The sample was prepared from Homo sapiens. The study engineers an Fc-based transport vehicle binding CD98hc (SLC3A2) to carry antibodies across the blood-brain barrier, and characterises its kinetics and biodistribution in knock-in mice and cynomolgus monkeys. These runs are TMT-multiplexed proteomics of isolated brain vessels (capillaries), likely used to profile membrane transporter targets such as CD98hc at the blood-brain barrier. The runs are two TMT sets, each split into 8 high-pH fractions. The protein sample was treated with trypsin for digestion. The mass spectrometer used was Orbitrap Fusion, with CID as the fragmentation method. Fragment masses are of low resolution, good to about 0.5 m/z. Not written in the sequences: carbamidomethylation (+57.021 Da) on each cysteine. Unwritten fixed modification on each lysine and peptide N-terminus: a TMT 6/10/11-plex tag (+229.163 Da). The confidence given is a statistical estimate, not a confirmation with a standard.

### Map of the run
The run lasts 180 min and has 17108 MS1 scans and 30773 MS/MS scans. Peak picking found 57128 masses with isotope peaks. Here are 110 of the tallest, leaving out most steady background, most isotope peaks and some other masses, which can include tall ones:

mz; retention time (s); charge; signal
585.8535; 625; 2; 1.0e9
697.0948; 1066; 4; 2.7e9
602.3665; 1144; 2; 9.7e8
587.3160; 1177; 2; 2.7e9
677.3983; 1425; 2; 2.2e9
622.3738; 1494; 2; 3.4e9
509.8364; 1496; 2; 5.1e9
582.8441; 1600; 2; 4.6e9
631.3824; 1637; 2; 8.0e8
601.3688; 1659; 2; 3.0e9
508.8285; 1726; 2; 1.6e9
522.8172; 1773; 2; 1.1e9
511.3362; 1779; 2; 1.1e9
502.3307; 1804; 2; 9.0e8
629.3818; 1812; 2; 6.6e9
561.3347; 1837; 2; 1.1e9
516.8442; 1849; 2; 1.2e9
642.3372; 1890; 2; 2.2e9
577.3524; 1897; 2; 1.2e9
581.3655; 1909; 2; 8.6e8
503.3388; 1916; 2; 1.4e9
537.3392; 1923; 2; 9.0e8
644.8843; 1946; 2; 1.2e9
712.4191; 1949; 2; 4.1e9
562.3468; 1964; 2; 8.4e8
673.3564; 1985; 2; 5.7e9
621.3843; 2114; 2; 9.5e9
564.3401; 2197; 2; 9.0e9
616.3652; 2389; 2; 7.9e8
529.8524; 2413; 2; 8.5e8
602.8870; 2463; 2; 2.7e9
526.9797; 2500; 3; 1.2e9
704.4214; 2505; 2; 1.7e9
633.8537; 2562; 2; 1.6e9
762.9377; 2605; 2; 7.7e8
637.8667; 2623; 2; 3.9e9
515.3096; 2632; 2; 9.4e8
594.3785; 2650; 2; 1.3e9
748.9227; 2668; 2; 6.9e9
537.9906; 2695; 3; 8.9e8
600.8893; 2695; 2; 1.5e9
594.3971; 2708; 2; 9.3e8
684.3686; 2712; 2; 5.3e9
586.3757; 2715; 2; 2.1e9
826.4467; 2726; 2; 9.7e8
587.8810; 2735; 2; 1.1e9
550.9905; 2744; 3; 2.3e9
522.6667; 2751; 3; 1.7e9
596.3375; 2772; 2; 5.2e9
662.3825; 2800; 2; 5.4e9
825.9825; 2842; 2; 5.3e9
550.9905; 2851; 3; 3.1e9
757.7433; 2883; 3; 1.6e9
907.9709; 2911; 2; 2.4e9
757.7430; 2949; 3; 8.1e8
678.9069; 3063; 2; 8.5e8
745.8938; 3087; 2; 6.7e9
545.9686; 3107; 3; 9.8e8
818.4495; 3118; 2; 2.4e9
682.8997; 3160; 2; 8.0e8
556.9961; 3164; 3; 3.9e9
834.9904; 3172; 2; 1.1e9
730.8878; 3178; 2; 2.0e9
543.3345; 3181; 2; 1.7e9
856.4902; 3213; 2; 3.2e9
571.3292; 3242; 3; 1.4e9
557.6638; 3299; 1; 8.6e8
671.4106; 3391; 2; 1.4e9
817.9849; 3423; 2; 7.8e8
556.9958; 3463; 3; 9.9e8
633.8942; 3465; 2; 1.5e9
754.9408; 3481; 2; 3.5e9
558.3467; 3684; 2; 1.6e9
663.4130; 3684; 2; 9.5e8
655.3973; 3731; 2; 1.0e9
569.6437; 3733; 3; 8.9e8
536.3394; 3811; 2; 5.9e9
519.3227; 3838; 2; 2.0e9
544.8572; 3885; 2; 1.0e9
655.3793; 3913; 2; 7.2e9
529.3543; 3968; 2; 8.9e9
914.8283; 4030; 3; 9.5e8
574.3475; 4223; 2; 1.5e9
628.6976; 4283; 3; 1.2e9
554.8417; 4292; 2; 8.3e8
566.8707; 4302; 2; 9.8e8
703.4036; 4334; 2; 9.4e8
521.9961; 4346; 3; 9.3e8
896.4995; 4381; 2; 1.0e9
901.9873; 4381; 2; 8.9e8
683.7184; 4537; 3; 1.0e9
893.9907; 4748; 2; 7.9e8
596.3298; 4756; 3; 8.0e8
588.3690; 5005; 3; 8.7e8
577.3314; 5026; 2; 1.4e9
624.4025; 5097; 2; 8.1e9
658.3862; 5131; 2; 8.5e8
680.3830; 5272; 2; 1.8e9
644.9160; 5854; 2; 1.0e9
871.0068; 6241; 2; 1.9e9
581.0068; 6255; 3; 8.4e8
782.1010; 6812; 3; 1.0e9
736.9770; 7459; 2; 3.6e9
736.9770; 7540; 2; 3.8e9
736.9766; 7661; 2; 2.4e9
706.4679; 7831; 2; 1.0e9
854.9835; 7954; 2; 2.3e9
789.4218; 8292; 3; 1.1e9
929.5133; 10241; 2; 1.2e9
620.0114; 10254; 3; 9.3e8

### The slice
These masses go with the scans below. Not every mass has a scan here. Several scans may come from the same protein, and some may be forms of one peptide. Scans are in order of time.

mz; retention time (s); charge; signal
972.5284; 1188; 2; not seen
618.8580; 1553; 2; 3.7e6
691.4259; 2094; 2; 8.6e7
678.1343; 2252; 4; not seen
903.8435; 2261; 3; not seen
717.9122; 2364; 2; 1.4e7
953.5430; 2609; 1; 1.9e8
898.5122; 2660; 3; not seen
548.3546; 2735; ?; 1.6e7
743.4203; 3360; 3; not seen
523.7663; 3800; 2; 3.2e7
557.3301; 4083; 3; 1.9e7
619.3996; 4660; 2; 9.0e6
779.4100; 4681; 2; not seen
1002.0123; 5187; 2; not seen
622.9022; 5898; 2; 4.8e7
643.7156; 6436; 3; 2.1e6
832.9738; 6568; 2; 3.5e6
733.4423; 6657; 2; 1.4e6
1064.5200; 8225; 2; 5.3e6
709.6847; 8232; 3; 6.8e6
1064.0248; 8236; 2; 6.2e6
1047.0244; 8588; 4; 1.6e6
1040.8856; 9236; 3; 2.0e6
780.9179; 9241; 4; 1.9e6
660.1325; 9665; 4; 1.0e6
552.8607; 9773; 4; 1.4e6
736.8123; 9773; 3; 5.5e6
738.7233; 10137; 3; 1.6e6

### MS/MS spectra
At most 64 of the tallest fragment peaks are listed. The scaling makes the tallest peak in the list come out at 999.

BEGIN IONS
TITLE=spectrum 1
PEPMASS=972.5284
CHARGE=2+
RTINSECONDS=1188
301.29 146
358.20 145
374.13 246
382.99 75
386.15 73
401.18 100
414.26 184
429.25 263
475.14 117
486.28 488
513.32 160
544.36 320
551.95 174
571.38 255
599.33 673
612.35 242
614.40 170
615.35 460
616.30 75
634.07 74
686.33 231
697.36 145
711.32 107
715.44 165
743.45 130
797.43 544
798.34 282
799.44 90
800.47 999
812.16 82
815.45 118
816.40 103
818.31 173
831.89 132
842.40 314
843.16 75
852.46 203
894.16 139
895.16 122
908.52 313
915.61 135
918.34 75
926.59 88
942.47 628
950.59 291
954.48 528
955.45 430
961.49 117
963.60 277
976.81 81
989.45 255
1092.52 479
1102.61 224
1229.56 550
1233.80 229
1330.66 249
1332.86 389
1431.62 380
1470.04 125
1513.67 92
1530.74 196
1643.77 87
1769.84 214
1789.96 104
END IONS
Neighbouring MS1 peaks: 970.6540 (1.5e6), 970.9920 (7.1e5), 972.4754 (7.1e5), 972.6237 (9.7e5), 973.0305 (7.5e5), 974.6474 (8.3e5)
Leading candidate: ALVTTHHLMVHGNER, very high
Protein: Clathrin coat assembly protein AP180 (SNAP91, O60641)
Labelled peaks:
* 301.29 = b1
* 386.15 = a2
* 401.18 = y3-17
* 414.26 = b2
* 475.14 = y4
* 513.32 = b3
* 551.95 = b8(2+)
* 612.35 = y5
* 614.40 = b4
* 615.35 = y10(2+)
* 697.36 = b5-18
* 711.32 = y6
* 715.44 = b5
* 842.40 = y7
* 852.46 = b6
* 955.45 = y8
* 963.60 = p-18(2+)
* 989.45 = b7
* 1092.52 = y9
* 1102.61 = b8
* 1229.56 = y10
* 1233.80 = b9
* 1330.66 = y11
* 1332.86 = b10
* 1431.62 = y12
* 1513.67 = y13-17
* 1530.74 = y13
* 1643.77 = y14
* 1769.84 = b14

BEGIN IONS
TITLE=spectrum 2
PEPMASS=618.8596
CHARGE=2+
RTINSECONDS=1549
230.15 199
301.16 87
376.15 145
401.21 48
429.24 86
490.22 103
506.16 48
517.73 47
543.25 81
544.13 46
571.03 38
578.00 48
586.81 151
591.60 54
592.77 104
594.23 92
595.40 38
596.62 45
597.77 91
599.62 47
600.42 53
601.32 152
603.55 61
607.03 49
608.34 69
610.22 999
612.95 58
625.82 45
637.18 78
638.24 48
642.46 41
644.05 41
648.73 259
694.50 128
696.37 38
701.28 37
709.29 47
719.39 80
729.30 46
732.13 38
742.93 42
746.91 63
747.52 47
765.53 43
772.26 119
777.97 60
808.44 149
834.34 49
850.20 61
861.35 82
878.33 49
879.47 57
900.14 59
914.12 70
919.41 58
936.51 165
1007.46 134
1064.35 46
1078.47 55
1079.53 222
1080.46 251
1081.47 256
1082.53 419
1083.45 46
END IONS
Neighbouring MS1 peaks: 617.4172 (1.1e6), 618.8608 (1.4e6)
Leading candidate: AQNGFNK, very high
Protein: SWI/SNF-related matrix-associated actin-dependent regulator of chromatin subfamily A containing DEAD/H box 1 (SMARCAD1, Q9H4L7)
Labelled peaks:
* 301.16 = b1
* 376.15 = y1
* 401.21 = a2
* 429.24 = b2
* 490.22 = y2
* 543.25 = b3
* 600.42 = b4
* 610.22 = p-18(2+)
* 694.50 = y4
* 719.39 = a5
* 729.30 = b5-18
* 808.44 = y5
* 861.35 = b6
* 919.41 = y6-17
* 936.51 = y6

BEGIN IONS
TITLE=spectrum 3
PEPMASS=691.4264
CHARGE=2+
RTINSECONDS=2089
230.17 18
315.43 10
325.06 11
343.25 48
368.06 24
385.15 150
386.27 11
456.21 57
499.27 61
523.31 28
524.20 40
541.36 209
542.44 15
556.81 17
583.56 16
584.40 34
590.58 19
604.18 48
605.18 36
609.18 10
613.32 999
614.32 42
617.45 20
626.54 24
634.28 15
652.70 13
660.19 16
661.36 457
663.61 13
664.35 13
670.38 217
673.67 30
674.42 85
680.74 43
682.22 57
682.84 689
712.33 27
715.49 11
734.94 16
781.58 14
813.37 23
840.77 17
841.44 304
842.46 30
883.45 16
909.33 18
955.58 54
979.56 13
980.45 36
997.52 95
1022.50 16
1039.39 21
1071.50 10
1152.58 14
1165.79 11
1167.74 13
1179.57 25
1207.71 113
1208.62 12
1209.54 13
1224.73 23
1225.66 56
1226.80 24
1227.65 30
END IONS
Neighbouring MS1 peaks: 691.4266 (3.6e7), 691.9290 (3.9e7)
Leading candidate: LLQQERPIR, very high
Protein: Fibrinogen beta chain (FGB, P02675)
Labelled peaks:
* 343.25 = b1
* 385.15 = y3
* 386.27 = y3+i
* 456.21 = b2
* 499.27 = b6(2+)
* 523.31 = y4-18
* 541.36 = y4
* 542.44 = y4+i
* 584.40 = b3
* 670.38 = y5
* 682.84 = p-18(2+)
* 712.33 = b4
* 841.44 = b5
* 842.46 = b5+i
* 980.45 = b6-17
* 997.52 = b6
* 1207.71 = b8
* 1208.62 = b8+i

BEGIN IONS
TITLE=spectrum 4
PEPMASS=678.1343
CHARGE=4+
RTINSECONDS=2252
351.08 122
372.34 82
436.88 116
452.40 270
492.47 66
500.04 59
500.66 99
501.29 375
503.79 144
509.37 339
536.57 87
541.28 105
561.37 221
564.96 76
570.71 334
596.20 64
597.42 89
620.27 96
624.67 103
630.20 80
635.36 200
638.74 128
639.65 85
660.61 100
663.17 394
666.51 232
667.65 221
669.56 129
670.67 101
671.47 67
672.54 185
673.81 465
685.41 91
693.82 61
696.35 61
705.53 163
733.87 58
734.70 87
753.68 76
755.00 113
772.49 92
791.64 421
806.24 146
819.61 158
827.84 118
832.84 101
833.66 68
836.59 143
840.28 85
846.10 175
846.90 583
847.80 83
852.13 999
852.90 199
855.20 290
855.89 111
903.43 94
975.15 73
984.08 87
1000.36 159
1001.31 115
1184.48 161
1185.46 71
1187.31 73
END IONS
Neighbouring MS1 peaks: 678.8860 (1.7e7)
Leading candidate: KREEAPSLRP(+15.99)APPPISGGGYR, low; KREEAPSLRPAP(+15.99)PPISGGGYR, very low
Same sequence; the site is what is uncertain.
Protein: Fibrinogen beta chain (FGB, P02675), if the peptide is right
Labelled peaks under the best match:
* 372.34 = b2(2+)
* 436.88 = b3(2+)
* 452.40 = y9(2+) or y4
* 500.66 = y10(2+)
* 509.37 = y5
* 536.57 = y11(2+) or b5(2+)
* 570.71 = b11(3+) or y17(3+)
* 596.20 = y6
* 673.81 = p-18(4+)
* 685.41 = b8(2+)
* 705.53 = b15(3+)
* 753.68 = b17(3+)
* 791.64 = b19(3+)
* 806.24 = y8
* 819.61 = y16(2+)
* 855.89 = b11(2+)
* 903.43 = y9
* 984.08 = y19(2+)
* 1000.36 = y10
* 1001.31 = y10+i
* 1184.48 = y12
* 1185.46 = y12+i

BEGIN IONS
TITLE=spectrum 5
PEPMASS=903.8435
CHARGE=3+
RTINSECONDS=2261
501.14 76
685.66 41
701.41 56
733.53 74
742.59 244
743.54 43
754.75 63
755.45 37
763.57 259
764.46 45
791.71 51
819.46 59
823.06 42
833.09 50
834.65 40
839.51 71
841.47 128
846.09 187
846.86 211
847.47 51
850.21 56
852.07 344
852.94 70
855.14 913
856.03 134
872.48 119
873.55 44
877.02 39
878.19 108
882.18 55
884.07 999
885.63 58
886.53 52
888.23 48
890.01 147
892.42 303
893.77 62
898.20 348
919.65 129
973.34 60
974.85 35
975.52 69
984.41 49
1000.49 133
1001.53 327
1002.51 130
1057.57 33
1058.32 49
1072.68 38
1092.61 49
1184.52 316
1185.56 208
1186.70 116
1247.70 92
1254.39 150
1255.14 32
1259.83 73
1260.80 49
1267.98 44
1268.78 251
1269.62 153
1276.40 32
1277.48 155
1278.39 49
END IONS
Leading candidate: KREEAPSLRPAP(+15.99)PPISGGGYR, very low; KREEAPSLRP(+15.99)APPPISGGGYR, very low; KREEAPSLRPAPP(+15.99)PISGGGYR, very low; KREEAPSLRPAPPP(+15.99)ISGGGYR, very low
Same sequence; the site is what is uncertain.
Protein: Fibrinogen beta chain (FGB, P02675), if the peptide is right
Labelled peaks under the best match:
* 763.57 = b9(2+)
* 819.46 = y16(2+)
* 846.09 = y17-18(2+) or b20(3+)
* 847.47 = b11(2+)
* 855.14 = y17(2+)
* 872.48 = b3
* 873.55 = b3+i
* 898.20 = p-18(3+)
* 919.65 = y18(2+)
* 1001.53 = b4
* 1002.51 = b4+i
* 1057.57 = b15(2+)
* 1072.68 = b5
* 1184.52 = y12
* 1185.56 = y12+i

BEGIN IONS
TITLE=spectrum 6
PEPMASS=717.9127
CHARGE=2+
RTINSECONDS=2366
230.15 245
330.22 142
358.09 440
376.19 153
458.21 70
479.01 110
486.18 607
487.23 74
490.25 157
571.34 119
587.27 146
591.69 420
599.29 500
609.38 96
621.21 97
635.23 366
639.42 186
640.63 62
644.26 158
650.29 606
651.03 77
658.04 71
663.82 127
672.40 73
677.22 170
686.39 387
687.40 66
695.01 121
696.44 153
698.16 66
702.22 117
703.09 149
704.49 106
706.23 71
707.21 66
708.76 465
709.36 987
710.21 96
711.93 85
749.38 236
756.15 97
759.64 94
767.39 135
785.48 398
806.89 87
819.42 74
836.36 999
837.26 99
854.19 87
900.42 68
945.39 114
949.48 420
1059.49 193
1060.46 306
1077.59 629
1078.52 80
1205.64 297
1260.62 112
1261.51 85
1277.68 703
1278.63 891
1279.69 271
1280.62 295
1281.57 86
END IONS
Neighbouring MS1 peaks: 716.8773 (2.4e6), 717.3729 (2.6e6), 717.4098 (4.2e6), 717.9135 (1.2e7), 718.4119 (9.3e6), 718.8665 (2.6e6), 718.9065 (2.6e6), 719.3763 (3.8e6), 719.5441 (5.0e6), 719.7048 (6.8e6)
Leading candidate: QQLSVCNK, very high
Protein: Sodium-dependent lysophosphatidylcholine symporter 1 (MFSD2A, Q8NA29)
Labelled peaks:
* 330.22 = a1
* 358.09 = b1
* 376.19 = y1
* 458.21 = a2
* 486.18 = b2
* 487.23 = b2+i
* 490.25 = y2
* 571.34 = a3
* 599.29 = b3
* 650.29 = y3
* 686.39 = b4
* 687.40 = b4+i
* 708.76 = p-18(2+)
* 749.38 = y4
* 767.39 = b5-18
* 785.48 = b5
* 819.42 = y5-17
* 836.36 = y5
* 837.26 = y5+i
* 945.39 = b6
* 949.48 = y6
* 1059.49 = b7
* 1077.59 = y7
* 1078.52 = y7+i

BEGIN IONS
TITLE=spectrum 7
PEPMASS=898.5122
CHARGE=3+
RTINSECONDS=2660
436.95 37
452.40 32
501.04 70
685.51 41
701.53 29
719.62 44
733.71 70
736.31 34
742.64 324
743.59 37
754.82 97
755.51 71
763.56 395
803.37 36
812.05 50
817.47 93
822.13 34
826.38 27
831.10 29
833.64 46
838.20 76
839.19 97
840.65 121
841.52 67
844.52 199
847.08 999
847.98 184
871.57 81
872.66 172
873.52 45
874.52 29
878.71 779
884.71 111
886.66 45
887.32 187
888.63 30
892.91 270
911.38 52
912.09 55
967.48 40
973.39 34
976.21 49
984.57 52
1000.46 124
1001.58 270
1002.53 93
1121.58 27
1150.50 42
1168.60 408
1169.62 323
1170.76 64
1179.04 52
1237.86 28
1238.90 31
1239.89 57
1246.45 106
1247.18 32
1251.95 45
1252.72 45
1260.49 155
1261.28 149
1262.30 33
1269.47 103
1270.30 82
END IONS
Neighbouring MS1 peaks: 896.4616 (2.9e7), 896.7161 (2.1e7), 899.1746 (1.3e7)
Leading candidate: KREEAPSLRPAPPPISGGGYR, very high
Protein: Fibrinogen beta chain (FGB, P02675)
Labelled peaks:
* 685.51 = b8(2+)
* 840.65 = b20(3+)
* 844.52 = a3
* 847.08 = y17(2+)
* 872.66 = b3
* 873.52 = b3+i
* 911.38 = y18(2+)
* 976.21 = y19(2+)
* 1000.46 = y10
* 1001.58 = b4
* 1002.53 = b4+i
* 1121.58 = b17(2+)
* 1168.60 = y12
* 1169.62 = y12+i
* 1260.49 = b20(2+)

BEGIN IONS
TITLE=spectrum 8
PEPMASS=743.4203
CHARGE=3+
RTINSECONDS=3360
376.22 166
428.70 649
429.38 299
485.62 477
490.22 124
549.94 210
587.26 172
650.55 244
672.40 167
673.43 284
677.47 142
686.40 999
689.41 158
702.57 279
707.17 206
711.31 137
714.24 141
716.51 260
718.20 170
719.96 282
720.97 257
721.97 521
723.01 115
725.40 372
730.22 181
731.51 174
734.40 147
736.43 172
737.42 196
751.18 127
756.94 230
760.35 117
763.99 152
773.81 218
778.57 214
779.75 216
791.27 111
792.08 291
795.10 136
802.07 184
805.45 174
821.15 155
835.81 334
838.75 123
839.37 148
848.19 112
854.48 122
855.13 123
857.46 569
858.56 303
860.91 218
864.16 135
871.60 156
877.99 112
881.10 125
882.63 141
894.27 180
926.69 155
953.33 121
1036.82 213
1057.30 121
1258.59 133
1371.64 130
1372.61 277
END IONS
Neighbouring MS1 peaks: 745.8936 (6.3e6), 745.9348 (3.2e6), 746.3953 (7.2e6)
Leading candidate: KPGNN(+0.98)EGSGAPSPLSK, high
Protein: Clathrin coat assembly protein AP180 (SNAP91, O60641)
Labelled peaks:
* 376.22 = y1
* 428.70 = b4(2+)
* 429.38 = y6(2+)
* 485.62 = b5(2+)
* 587.26 = b1
* 673.43 = y4
* 677.47 = b10-18(2+)
* 686.40 = b10(2+)
* 737.42 = p-18(3+)
* 760.35 = y5
* 778.57 = b12(2+)
* 857.46 = y6
* 858.56 = y6+i
* 1258.59 = y11
* 1371.64 = b10

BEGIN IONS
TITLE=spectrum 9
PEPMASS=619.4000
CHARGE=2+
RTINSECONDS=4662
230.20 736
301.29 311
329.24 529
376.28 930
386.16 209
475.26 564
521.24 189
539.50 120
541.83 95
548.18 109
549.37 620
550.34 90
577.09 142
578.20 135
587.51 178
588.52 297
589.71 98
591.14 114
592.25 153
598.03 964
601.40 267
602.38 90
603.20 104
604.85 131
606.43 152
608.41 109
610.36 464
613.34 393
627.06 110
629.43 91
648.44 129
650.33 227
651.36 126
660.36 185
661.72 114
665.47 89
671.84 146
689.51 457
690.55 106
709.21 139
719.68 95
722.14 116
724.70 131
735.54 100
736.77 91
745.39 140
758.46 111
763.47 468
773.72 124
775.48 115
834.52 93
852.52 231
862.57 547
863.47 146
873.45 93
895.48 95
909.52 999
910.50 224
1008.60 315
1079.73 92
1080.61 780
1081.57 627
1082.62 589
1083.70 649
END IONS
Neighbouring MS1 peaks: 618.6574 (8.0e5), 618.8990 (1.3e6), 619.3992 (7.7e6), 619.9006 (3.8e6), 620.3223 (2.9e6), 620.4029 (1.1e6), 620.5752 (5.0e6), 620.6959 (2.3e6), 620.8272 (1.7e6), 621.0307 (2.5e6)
Leading candidate: VGYTLVK, very high
Protein: Collagen alpha-6(IV) chain (COL4A6, Q14031)
Labelled peaks:
* 301.29 = a1
* 329.24 = b1
* 376.28 = y1
* 386.16 = b2
* 475.26 = y2
* 521.24 = a3
* 549.37 = b3
* 550.34 = b3+i
* 588.52 = y3
* 589.71 = y3+i
* 610.36 = p-18(2+)
* 650.33 = b4
* 651.36 = b4+i
* 689.51 = y4
* 690.55 = y4+i
* 745.39 = b5-18
* 763.47 = b5
* 834.52 = y5-18 or a6
* 852.52 = y5
* 862.57 = b6
* 863.47 = b6+i
* 909.52 = y6
* 910.50 = y6+i

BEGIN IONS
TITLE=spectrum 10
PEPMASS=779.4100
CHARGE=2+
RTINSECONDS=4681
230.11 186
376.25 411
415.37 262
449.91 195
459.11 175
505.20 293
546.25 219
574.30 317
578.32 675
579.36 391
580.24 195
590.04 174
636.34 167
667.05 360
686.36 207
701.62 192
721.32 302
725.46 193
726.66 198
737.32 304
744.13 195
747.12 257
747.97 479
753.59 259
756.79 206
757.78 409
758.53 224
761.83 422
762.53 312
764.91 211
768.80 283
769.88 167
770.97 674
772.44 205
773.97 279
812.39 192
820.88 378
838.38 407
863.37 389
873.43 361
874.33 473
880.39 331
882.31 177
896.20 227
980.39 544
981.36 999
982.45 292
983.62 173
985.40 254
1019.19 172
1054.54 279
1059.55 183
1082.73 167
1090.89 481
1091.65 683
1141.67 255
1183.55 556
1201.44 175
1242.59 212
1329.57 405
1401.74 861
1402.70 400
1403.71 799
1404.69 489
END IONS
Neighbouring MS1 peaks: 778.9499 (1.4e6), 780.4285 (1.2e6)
Leading candidate: GQYTWDMAK, low
Protein: Fibrinogen beta chain (FGB, P02675), if the peptide is right
Labelled peaks:
* 376.25 = y1
* 415.37 = b2
* 578.32 = y3 or b3
* 636.34 = y8(2+)
* 980.39 = y6

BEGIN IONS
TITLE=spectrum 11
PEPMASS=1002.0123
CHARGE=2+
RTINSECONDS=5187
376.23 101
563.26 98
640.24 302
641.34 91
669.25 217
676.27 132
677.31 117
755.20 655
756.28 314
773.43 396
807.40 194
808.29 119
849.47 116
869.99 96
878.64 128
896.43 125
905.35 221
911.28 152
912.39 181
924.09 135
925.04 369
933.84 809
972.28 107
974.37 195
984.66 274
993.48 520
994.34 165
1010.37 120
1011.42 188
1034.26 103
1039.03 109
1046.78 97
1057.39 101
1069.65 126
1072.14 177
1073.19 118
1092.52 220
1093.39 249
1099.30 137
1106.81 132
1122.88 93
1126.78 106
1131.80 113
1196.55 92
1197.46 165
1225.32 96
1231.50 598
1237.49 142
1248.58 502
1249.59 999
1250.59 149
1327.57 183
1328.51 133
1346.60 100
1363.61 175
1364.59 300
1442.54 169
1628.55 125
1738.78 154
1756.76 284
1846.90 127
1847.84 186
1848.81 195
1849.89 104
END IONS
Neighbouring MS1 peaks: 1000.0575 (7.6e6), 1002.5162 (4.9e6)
Leading candidate: HGTDDGVVWMNWK, very high
Protein: Fibrinogen beta chain (FGB, P02675)
Labelled peaks:
* 376.23 = y1
* 640.24 = b4
* 641.34 = b4+i
* 676.27 = y3
* 755.20 = b5
* 756.28 = b5+i
* 807.40 = y4
* 808.29 = y4+i
* 911.28 = b7
* 1010.37 = b8
* 1092.52 = y6
* 1196.55 = b9
* 1248.58 = y8
* 1327.57 = b10
* 1328.51 = b10+i
* 1346.60 = y9-17
* 1363.61 = y9

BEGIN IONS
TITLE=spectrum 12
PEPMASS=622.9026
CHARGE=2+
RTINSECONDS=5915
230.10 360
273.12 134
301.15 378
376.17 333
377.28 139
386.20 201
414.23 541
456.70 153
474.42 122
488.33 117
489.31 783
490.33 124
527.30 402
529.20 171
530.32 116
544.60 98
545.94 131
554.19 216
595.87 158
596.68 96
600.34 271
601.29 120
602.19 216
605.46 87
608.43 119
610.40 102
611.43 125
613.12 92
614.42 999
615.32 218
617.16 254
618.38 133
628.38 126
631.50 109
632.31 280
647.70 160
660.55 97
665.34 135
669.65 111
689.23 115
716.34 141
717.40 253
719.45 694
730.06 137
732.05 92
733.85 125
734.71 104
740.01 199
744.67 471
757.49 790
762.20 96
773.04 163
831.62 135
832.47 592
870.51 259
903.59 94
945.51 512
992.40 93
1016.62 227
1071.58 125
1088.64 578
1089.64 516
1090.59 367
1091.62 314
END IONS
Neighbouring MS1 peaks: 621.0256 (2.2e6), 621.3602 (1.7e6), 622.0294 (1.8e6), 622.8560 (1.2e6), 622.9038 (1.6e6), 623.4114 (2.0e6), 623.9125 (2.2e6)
Leading candidate: IADVQIK, very low; ALDLNLK, very low
The evidence is split between these peptides.
Protein: Striatin-interacting protein 2 (STRIP2, Q9ULQ0) (or a close relative), if the peptide is right
Labelled peaks under the best match:
* 376.17 = y1
* 386.20 = a2
* 414.23 = b2
* 489.31 = y2
* 490.33 = y2+i
* 529.20 = b3
* 600.34 = y3-17 or a4
* 610.40 = b4-18
* 617.16 = y3
* 628.38 = b4
* 716.34 = y4
* 831.62 = y5

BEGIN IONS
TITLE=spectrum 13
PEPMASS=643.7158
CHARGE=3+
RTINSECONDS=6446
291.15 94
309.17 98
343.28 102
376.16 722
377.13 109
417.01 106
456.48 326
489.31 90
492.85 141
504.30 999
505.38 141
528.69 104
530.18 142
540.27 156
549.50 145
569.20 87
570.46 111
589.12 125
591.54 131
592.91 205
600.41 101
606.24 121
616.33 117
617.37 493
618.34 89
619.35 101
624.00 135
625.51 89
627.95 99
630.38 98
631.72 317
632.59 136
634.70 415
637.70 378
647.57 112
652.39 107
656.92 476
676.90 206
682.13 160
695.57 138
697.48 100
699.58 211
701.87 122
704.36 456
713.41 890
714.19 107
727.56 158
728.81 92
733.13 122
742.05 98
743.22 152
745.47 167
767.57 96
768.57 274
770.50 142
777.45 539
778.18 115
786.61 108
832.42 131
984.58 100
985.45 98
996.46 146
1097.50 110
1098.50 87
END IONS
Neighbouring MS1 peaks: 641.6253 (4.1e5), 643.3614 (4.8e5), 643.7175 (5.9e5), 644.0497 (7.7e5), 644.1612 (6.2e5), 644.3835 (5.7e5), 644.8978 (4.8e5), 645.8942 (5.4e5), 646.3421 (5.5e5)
Leading candidate: YAKYAEQIQK, very high
Protein: BLOC-1-related complex subunit 5 (BORCS5, Q969J3)
Labelled peaks:
* 376.16 = y1
* 377.13 = y1+i
* 492.85 = b4(2+)
* 504.30 = y2
* 505.38 = y2+i
* 592.91 = b6(2+)
* 617.37 = y3
* 618.34 = y3+i
* 637.70 = p-18(3+)
* 656.92 = b7(2+)
* 704.36 = b8-18(2+)
* 713.41 = b8(2+)
* 745.47 = y4
* 777.45 = b9(2+)
* 984.58 = b4

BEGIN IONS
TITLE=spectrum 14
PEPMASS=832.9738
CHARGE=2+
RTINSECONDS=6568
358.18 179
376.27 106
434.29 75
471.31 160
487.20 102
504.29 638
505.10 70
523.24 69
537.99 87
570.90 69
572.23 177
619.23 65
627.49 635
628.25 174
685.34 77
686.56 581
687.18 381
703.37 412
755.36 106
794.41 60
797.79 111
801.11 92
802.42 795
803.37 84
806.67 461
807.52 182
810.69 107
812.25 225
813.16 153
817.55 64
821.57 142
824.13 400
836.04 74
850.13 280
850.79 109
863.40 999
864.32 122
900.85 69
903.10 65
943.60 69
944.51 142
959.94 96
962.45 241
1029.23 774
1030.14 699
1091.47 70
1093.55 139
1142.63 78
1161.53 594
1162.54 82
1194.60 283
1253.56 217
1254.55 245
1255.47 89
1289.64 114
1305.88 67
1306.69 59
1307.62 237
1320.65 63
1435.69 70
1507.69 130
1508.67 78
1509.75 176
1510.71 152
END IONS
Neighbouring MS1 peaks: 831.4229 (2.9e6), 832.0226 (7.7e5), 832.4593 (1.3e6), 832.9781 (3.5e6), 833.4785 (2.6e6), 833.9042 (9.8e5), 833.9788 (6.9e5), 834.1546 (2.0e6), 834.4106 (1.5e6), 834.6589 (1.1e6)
Leading candidate: QITMVPFDQK, very high
Protein: Rho GTPase-activating protein 26 (ARHGAP26, Q9UNA1)
Labelled peaks:
* 358.18 = b1
* 376.27 = y1
* 471.31 = b2
* 487.20 = y2-17
* 504.29 = y2
* 505.10 = y2+i
* 572.23 = b3
* 619.23 = y3
* 685.34 = b4-18
* 703.37 = b4
* 802.42 = b5
* 803.37 = b5+i
* 824.13 = p-18(2+)
* 863.40 = y5
* 864.32 = y5+i
* 944.51 = y6-18
* 962.45 = y6
* 1093.55 = y7
* 1161.53 = b8
* 1162.54 = b8+i
* 1194.60 = y8
* 1289.64 = b9
* 1307.62 = y9

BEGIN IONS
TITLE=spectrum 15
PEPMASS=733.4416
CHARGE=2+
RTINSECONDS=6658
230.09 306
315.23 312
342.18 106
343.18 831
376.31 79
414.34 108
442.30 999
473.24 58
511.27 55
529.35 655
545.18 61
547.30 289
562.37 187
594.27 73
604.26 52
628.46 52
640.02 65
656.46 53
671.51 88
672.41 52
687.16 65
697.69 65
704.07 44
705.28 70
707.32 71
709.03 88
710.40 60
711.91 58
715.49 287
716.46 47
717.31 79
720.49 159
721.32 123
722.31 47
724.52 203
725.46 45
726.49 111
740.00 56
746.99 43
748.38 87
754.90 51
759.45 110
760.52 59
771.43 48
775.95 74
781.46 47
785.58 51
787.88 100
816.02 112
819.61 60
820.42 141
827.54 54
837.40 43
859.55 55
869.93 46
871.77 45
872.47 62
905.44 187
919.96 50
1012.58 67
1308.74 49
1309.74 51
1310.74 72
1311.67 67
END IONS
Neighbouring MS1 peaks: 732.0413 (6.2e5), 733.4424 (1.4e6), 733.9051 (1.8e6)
Leading candidate: DSITLISMK, moderate
Protein: Endothelial cell-specific chemotaxis regulator (ECSCR, Q19T08), if the peptide is right
Labelled peaks:
* 376.31 = y1
* 414.34 = b2-18
* 545.18 = b3
* 594.27 = y3
* 628.46 = b4-18
* 707.32 = y4
* 724.52 = p-18(2+)
* 759.45 = b5
* 760.52 = b5+i
* 820.42 = y5
* 872.47 = b6

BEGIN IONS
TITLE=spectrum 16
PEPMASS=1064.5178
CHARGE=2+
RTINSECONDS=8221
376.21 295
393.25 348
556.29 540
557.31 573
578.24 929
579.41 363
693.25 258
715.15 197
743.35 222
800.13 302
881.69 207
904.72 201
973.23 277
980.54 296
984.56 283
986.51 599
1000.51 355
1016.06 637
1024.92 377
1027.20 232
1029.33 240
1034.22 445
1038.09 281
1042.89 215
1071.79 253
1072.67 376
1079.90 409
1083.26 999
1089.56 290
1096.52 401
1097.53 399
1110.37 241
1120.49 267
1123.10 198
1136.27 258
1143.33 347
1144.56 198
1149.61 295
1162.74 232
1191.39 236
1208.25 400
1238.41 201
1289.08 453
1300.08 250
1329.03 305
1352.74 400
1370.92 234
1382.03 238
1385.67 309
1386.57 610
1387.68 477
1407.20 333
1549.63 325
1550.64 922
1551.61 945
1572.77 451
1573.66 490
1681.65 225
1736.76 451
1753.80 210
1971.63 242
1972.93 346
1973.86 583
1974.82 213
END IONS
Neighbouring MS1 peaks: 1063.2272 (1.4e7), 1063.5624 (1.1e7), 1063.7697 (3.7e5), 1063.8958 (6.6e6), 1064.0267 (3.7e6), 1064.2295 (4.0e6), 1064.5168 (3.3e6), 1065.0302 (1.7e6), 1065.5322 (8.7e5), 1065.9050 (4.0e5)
Leading candidate: not identified

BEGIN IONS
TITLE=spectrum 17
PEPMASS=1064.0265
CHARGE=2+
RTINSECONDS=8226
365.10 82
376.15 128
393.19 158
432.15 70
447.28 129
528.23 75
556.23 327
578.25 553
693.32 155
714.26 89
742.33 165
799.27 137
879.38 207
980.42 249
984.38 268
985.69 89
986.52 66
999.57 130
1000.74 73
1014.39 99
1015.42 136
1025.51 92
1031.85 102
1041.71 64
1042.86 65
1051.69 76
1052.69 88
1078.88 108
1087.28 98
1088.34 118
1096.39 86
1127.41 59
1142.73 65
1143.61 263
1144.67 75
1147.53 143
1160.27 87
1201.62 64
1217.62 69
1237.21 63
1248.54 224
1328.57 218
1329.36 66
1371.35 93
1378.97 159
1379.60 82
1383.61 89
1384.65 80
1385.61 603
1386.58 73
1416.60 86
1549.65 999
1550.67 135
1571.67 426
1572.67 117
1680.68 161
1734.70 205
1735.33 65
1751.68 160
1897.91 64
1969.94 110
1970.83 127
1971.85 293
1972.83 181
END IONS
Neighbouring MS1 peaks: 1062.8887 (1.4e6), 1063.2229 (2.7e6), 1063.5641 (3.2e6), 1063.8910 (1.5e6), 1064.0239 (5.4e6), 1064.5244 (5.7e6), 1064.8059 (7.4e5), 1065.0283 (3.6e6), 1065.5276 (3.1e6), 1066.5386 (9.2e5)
Leading candidate: YYWGGQYTWDMAK, very high
Protein: Fibrinogen beta chain (FGB, P02675)
Labelled peaks:
* 365.10 = a1
* 376.15 = y1
* 393.19 = b1
* 447.28 = y2
* 528.23 = a2
* 556.23 = b2
* 578.25 = y3
* 693.32 = y4
* 714.26 = a3
* 742.33 = b3
* 799.27 = b4
* 879.38 = y5
* 980.42 = y6
* 984.38 = b6
* 1143.61 = y7
* 1144.67 = y7+i
* 1147.53 = b7
* 1248.54 = b8
* 1328.57 = y9
* 1385.61 = y10
* 1386.58 = y10+i
* 1416.60 = b9-18
* 1549.65 = b10
* 1550.67 = b10+i
* 1571.67 = y11
* 1572.67 = y11+i
* 1680.68 = b11
* 1734.70 = y12 or b12-17
* 1751.68 = b12

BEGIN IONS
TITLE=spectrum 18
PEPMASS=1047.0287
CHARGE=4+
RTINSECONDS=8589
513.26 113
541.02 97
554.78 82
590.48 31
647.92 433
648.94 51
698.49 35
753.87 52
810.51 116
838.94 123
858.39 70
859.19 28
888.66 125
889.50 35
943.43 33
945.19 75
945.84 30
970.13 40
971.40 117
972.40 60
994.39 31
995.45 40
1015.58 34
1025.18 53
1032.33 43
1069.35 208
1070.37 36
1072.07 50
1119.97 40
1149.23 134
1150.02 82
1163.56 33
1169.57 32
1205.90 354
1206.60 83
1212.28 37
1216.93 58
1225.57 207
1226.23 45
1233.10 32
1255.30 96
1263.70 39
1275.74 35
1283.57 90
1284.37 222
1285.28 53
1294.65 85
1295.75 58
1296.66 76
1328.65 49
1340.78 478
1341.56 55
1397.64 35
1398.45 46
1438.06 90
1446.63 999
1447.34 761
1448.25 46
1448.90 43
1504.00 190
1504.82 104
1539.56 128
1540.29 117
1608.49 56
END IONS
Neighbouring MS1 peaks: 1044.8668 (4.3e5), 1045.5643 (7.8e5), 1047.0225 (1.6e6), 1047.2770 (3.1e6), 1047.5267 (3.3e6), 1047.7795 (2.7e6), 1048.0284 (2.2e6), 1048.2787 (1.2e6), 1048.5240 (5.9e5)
Leading candidate: APDAGGCLHADPDLGVLCPTGCQLQEALLQQERPIR, very high
Protein: Fibrinogen beta chain (FGB, P02675)
Labelled peaks:
* 513.26 = b3
* 541.02 = y4
* 554.78 = b9(2+)
* 590.48 = b10(2+)
* 647.92 = b11(2+)
* 698.49 = b6
* 753.87 = b13(2+)
* 810.51 = b14(2+)
* 838.94 = b15(2+)
* 858.39 = b7
* 859.19 = b7+i
* 888.66 = b16(2+)
* 970.13 = y16(2+)
* 971.40 = b8
* 972.40 = b8+i
* 1025.18 = b18(2+)
* 1069.35 = y18(2+)
* 1149.23 = y19(2+)
* 1205.90 = y20(2+)
* 1206.60 = y10-17
* 1255.30 = y21(2+)
* 1283.57 = y22(2+)
* 1294.65 = b11
* 1295.75 = b11+i
* 1296.66 = b23(2+)
* 1397.64 = y24(2+)
* 1446.63 = y25(2+)
* 1504.00 = y26(2+)
* 1539.56 = y27(2+)

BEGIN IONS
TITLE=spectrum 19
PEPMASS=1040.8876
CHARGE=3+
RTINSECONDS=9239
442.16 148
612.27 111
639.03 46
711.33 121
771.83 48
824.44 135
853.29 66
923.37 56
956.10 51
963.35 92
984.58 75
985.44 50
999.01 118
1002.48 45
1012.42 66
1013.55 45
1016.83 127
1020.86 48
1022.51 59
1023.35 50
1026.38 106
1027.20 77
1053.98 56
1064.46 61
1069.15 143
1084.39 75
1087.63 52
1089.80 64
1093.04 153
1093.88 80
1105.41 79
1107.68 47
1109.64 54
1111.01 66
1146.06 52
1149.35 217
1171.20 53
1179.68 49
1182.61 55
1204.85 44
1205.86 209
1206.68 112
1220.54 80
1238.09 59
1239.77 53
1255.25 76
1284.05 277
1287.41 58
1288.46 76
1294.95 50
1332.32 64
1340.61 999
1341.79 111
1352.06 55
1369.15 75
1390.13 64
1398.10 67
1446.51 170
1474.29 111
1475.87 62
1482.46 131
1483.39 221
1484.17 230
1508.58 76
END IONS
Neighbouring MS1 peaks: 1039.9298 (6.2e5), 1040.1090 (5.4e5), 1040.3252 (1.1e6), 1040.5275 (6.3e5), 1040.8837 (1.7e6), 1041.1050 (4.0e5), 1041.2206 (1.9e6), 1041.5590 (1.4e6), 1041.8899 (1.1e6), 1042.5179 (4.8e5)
Compared with scan 18, this peptide measures about 1064.44 Da lighter. The peaks in common include that scan's y18(2+), y19(2+), y20(2+), y21(2+) and y22(2+).
Leading candidate: PDLGVLCPTGCQLQEALLQQERPIR, high
Protein: Fibrinogen beta chain (FGB, P02675)
Labelled peaks:
* 442.16 = b2
* 612.27 = b4
* 711.33 = b5
* 824.44 = b6
* 984.58 = b7
* 985.44 = b7+i
* 1022.51 = y8-17
* 1069.15 = y18(2+)
* 1149.35 = y19(2+)
* 1182.61 = b9
* 1205.86 = y20(2+)
* 1239.77 = b10
* 1255.25 = y21(2+)
* 1284.05 = y22(2+)
* 1340.61 = y23(2+)

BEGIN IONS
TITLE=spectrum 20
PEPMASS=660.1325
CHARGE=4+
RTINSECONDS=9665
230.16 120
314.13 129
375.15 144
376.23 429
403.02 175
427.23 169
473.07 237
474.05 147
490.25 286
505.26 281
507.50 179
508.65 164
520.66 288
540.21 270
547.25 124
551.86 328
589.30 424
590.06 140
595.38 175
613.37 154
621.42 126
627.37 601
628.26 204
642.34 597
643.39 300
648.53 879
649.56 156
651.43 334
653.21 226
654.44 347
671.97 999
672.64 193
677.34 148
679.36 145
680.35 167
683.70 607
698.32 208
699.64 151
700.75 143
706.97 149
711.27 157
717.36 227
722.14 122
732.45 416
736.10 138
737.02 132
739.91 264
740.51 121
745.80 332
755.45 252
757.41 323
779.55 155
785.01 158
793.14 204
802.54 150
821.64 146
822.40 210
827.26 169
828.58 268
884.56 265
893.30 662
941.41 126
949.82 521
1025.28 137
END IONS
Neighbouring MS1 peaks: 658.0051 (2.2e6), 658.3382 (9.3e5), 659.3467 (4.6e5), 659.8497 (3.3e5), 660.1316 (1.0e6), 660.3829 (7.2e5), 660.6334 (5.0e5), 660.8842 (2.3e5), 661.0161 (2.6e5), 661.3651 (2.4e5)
Leading candidate: LFVPALDKPETDLLSHLDR, very high
Protein: Dual specificity protein phosphatase 12 (DUSP12, Q9UNI6)
Labelled peaks:
* 314.13 = y5(2+)
* 403.02 = y3
* 490.25 = b2
* 540.21 = y4
* 551.86 = y12(3+)
* 589.30 = b3
* 627.37 = y5
* 628.26 = y5+i
* 648.53 = y11(2+)
* 651.43 = y15(3+)
* 671.97 = b8(2+)
* 683.70 = y16(3+)
* 745.80 = b16(3+)
* 757.41 = b5
* 785.01 = b10(2+)
* 893.30 = b12(2+)
* 949.82 = b13(2+)
* 1025.28 = y16(2+)

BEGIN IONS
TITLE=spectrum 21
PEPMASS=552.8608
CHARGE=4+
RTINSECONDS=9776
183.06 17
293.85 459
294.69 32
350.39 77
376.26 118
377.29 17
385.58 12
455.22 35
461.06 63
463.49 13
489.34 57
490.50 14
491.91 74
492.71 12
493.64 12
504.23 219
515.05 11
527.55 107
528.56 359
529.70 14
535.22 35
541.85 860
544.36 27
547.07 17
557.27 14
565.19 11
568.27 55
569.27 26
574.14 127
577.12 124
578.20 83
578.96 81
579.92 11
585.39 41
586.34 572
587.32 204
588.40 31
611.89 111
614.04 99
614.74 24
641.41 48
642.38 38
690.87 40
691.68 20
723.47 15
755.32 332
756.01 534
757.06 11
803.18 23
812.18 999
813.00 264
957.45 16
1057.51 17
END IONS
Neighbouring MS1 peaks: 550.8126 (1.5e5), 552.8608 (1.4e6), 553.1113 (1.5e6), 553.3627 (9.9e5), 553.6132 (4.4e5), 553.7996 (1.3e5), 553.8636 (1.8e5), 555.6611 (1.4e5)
Leading candidate: LLEIKPEVELPLK, very high
Protein: Zinc finger protein DPF3 (DPF3, Q92784)
Labelled peaks:
* 293.85 = y3(2+)
* 350.39 = y4(2+)
* 376.26 = y1
* 377.29 = y1+i
* 489.34 = y2
* 490.50 = y2+i
* 528.56 = b5(2+) or y7(2+)
* 577.12 = b6(2+)
* 585.39 = b3
* 586.34 = y3
* 587.32 = y3+i
* 641.41 = b7(2+)
* 690.87 = b8(2+)
* 755.32 = b9(2+)
* 756.01 = y9(2+)
* 803.18 = b10-18(2+)
* 812.18 = b10(2+)

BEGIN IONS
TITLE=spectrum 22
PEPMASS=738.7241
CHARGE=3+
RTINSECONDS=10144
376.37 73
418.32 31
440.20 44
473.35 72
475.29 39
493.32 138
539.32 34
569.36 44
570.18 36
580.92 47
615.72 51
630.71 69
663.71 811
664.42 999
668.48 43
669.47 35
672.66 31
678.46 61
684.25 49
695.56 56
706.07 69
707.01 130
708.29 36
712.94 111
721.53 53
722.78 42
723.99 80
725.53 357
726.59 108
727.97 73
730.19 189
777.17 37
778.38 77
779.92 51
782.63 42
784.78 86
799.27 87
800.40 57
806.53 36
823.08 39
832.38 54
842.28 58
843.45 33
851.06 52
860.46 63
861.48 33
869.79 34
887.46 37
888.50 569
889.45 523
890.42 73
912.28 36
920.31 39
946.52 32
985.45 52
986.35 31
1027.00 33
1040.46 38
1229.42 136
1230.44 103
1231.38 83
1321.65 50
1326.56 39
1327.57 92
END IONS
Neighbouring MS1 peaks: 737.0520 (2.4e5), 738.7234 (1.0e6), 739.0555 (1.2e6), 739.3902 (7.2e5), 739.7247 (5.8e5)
Leading candidate: ILLVGYPPFWDEDQHR, very high
Protein: Calcium/calmodulin-dependent protein kinase type II subunit delta (CAMK2D, Q13557) (or a close relative)
Labelled peaks:
* 440.20 = y3
* 493.32 = y7(2+) or b7(2+)
* 569.36 = b3
* 663.71 = y10(2+)
* 668.48 = b4
* 684.25 = y5
* 725.53 = b5
* 726.59 = b5+i
* 799.27 = y6
* 800.40 = y6+i
* 888.50 = b6
* 1229.42 = y9
* 1230.44 = y9+i
* 1326.56 = y10

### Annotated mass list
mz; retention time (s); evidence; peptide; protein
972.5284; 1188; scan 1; ALVTTHHLMVHGNER; SNAP91
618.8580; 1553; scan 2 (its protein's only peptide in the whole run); AQNGFNK; SMARCAD1 (rests on one peptide)
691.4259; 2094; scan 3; LLQQERPIR; FGB
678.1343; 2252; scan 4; KREEAPSLRP(+15.99)APPPISGGGYR (uncertain); FGB, if the peptide is right
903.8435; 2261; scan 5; KREEAPSLRPAP(+15.99)PPISGGGYR (only a guess); FGB, if the peptide is right
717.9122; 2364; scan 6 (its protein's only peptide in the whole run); QQLSVCNK; MFSD2A (rests on one peptide)
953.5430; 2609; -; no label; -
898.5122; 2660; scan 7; KREEAPSLRPAPPPISGGGYR; FGB
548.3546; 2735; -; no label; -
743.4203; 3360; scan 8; KPGNN(+0.98)EGSGAPSPLSK; SNAP91
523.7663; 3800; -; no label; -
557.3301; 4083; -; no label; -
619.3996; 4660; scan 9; VGYTLVK; COL4A6
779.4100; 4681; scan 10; GQYTWDMAK (only a guess); FGB, if the peptide is right
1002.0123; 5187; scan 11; HGTDDGVVWMNWK; FGB
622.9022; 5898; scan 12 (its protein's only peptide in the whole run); IADVQIK (only a guess); STRIP2 (or a close relative), if the peptide is right (rests on one peptide)
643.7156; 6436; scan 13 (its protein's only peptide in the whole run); YAKYAEQIQK; BORCS5 (rests on one peptide)
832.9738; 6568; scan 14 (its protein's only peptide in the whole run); QITMVPFDQK; ARHGAP26 (rests on one peptide)
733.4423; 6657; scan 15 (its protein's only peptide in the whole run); DSITLISMK (uncertain); ECSCR, if the peptide is right (rests on one peptide)
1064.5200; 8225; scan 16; no label; -
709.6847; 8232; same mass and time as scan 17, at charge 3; YYWGGQYTWDMAK; FGB
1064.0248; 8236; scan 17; YYWGGQYTWDMAK; FGB
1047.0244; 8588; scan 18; APDAGGCLHADPDLGVLCPTGCQLQEALLQQERPIR; FGB
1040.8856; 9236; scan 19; PDLGVLCPTGCQLQEALLQQERPIR; FGB
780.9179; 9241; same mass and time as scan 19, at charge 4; PDLGVLCPTGCQLQEALLQQERPIR; FGB
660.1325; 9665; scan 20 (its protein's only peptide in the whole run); LFVPALDKPETDLLSHLDR; DUSP12 (rests on one peptide)
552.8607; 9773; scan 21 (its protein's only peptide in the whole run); LLEIKPEVELPLK; DPF3 (rests on one peptide)
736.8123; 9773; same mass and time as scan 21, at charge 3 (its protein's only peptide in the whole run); LLEIKPEVELPLK; DPF3 (rests on one peptide)
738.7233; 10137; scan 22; ILLVGYPPFWDEDQHR; CAMK2D (or a close relative)

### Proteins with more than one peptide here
- Scans 1 and 8: 2 peptides of Clathrin coat assembly protein AP180 (SNAP91, O60641). These scans cover residues 78-92 and 289-304 of its 907 residues.
- Scans 3, 7, 11, 17, 18 and 19: 6 peptides of Fibrinogen beta chain (FGB, P02675). These scans cover residues 52-72, 89-124 and 446-471 of its 491 residues. Scans 4, 5 and 10 may belong here too.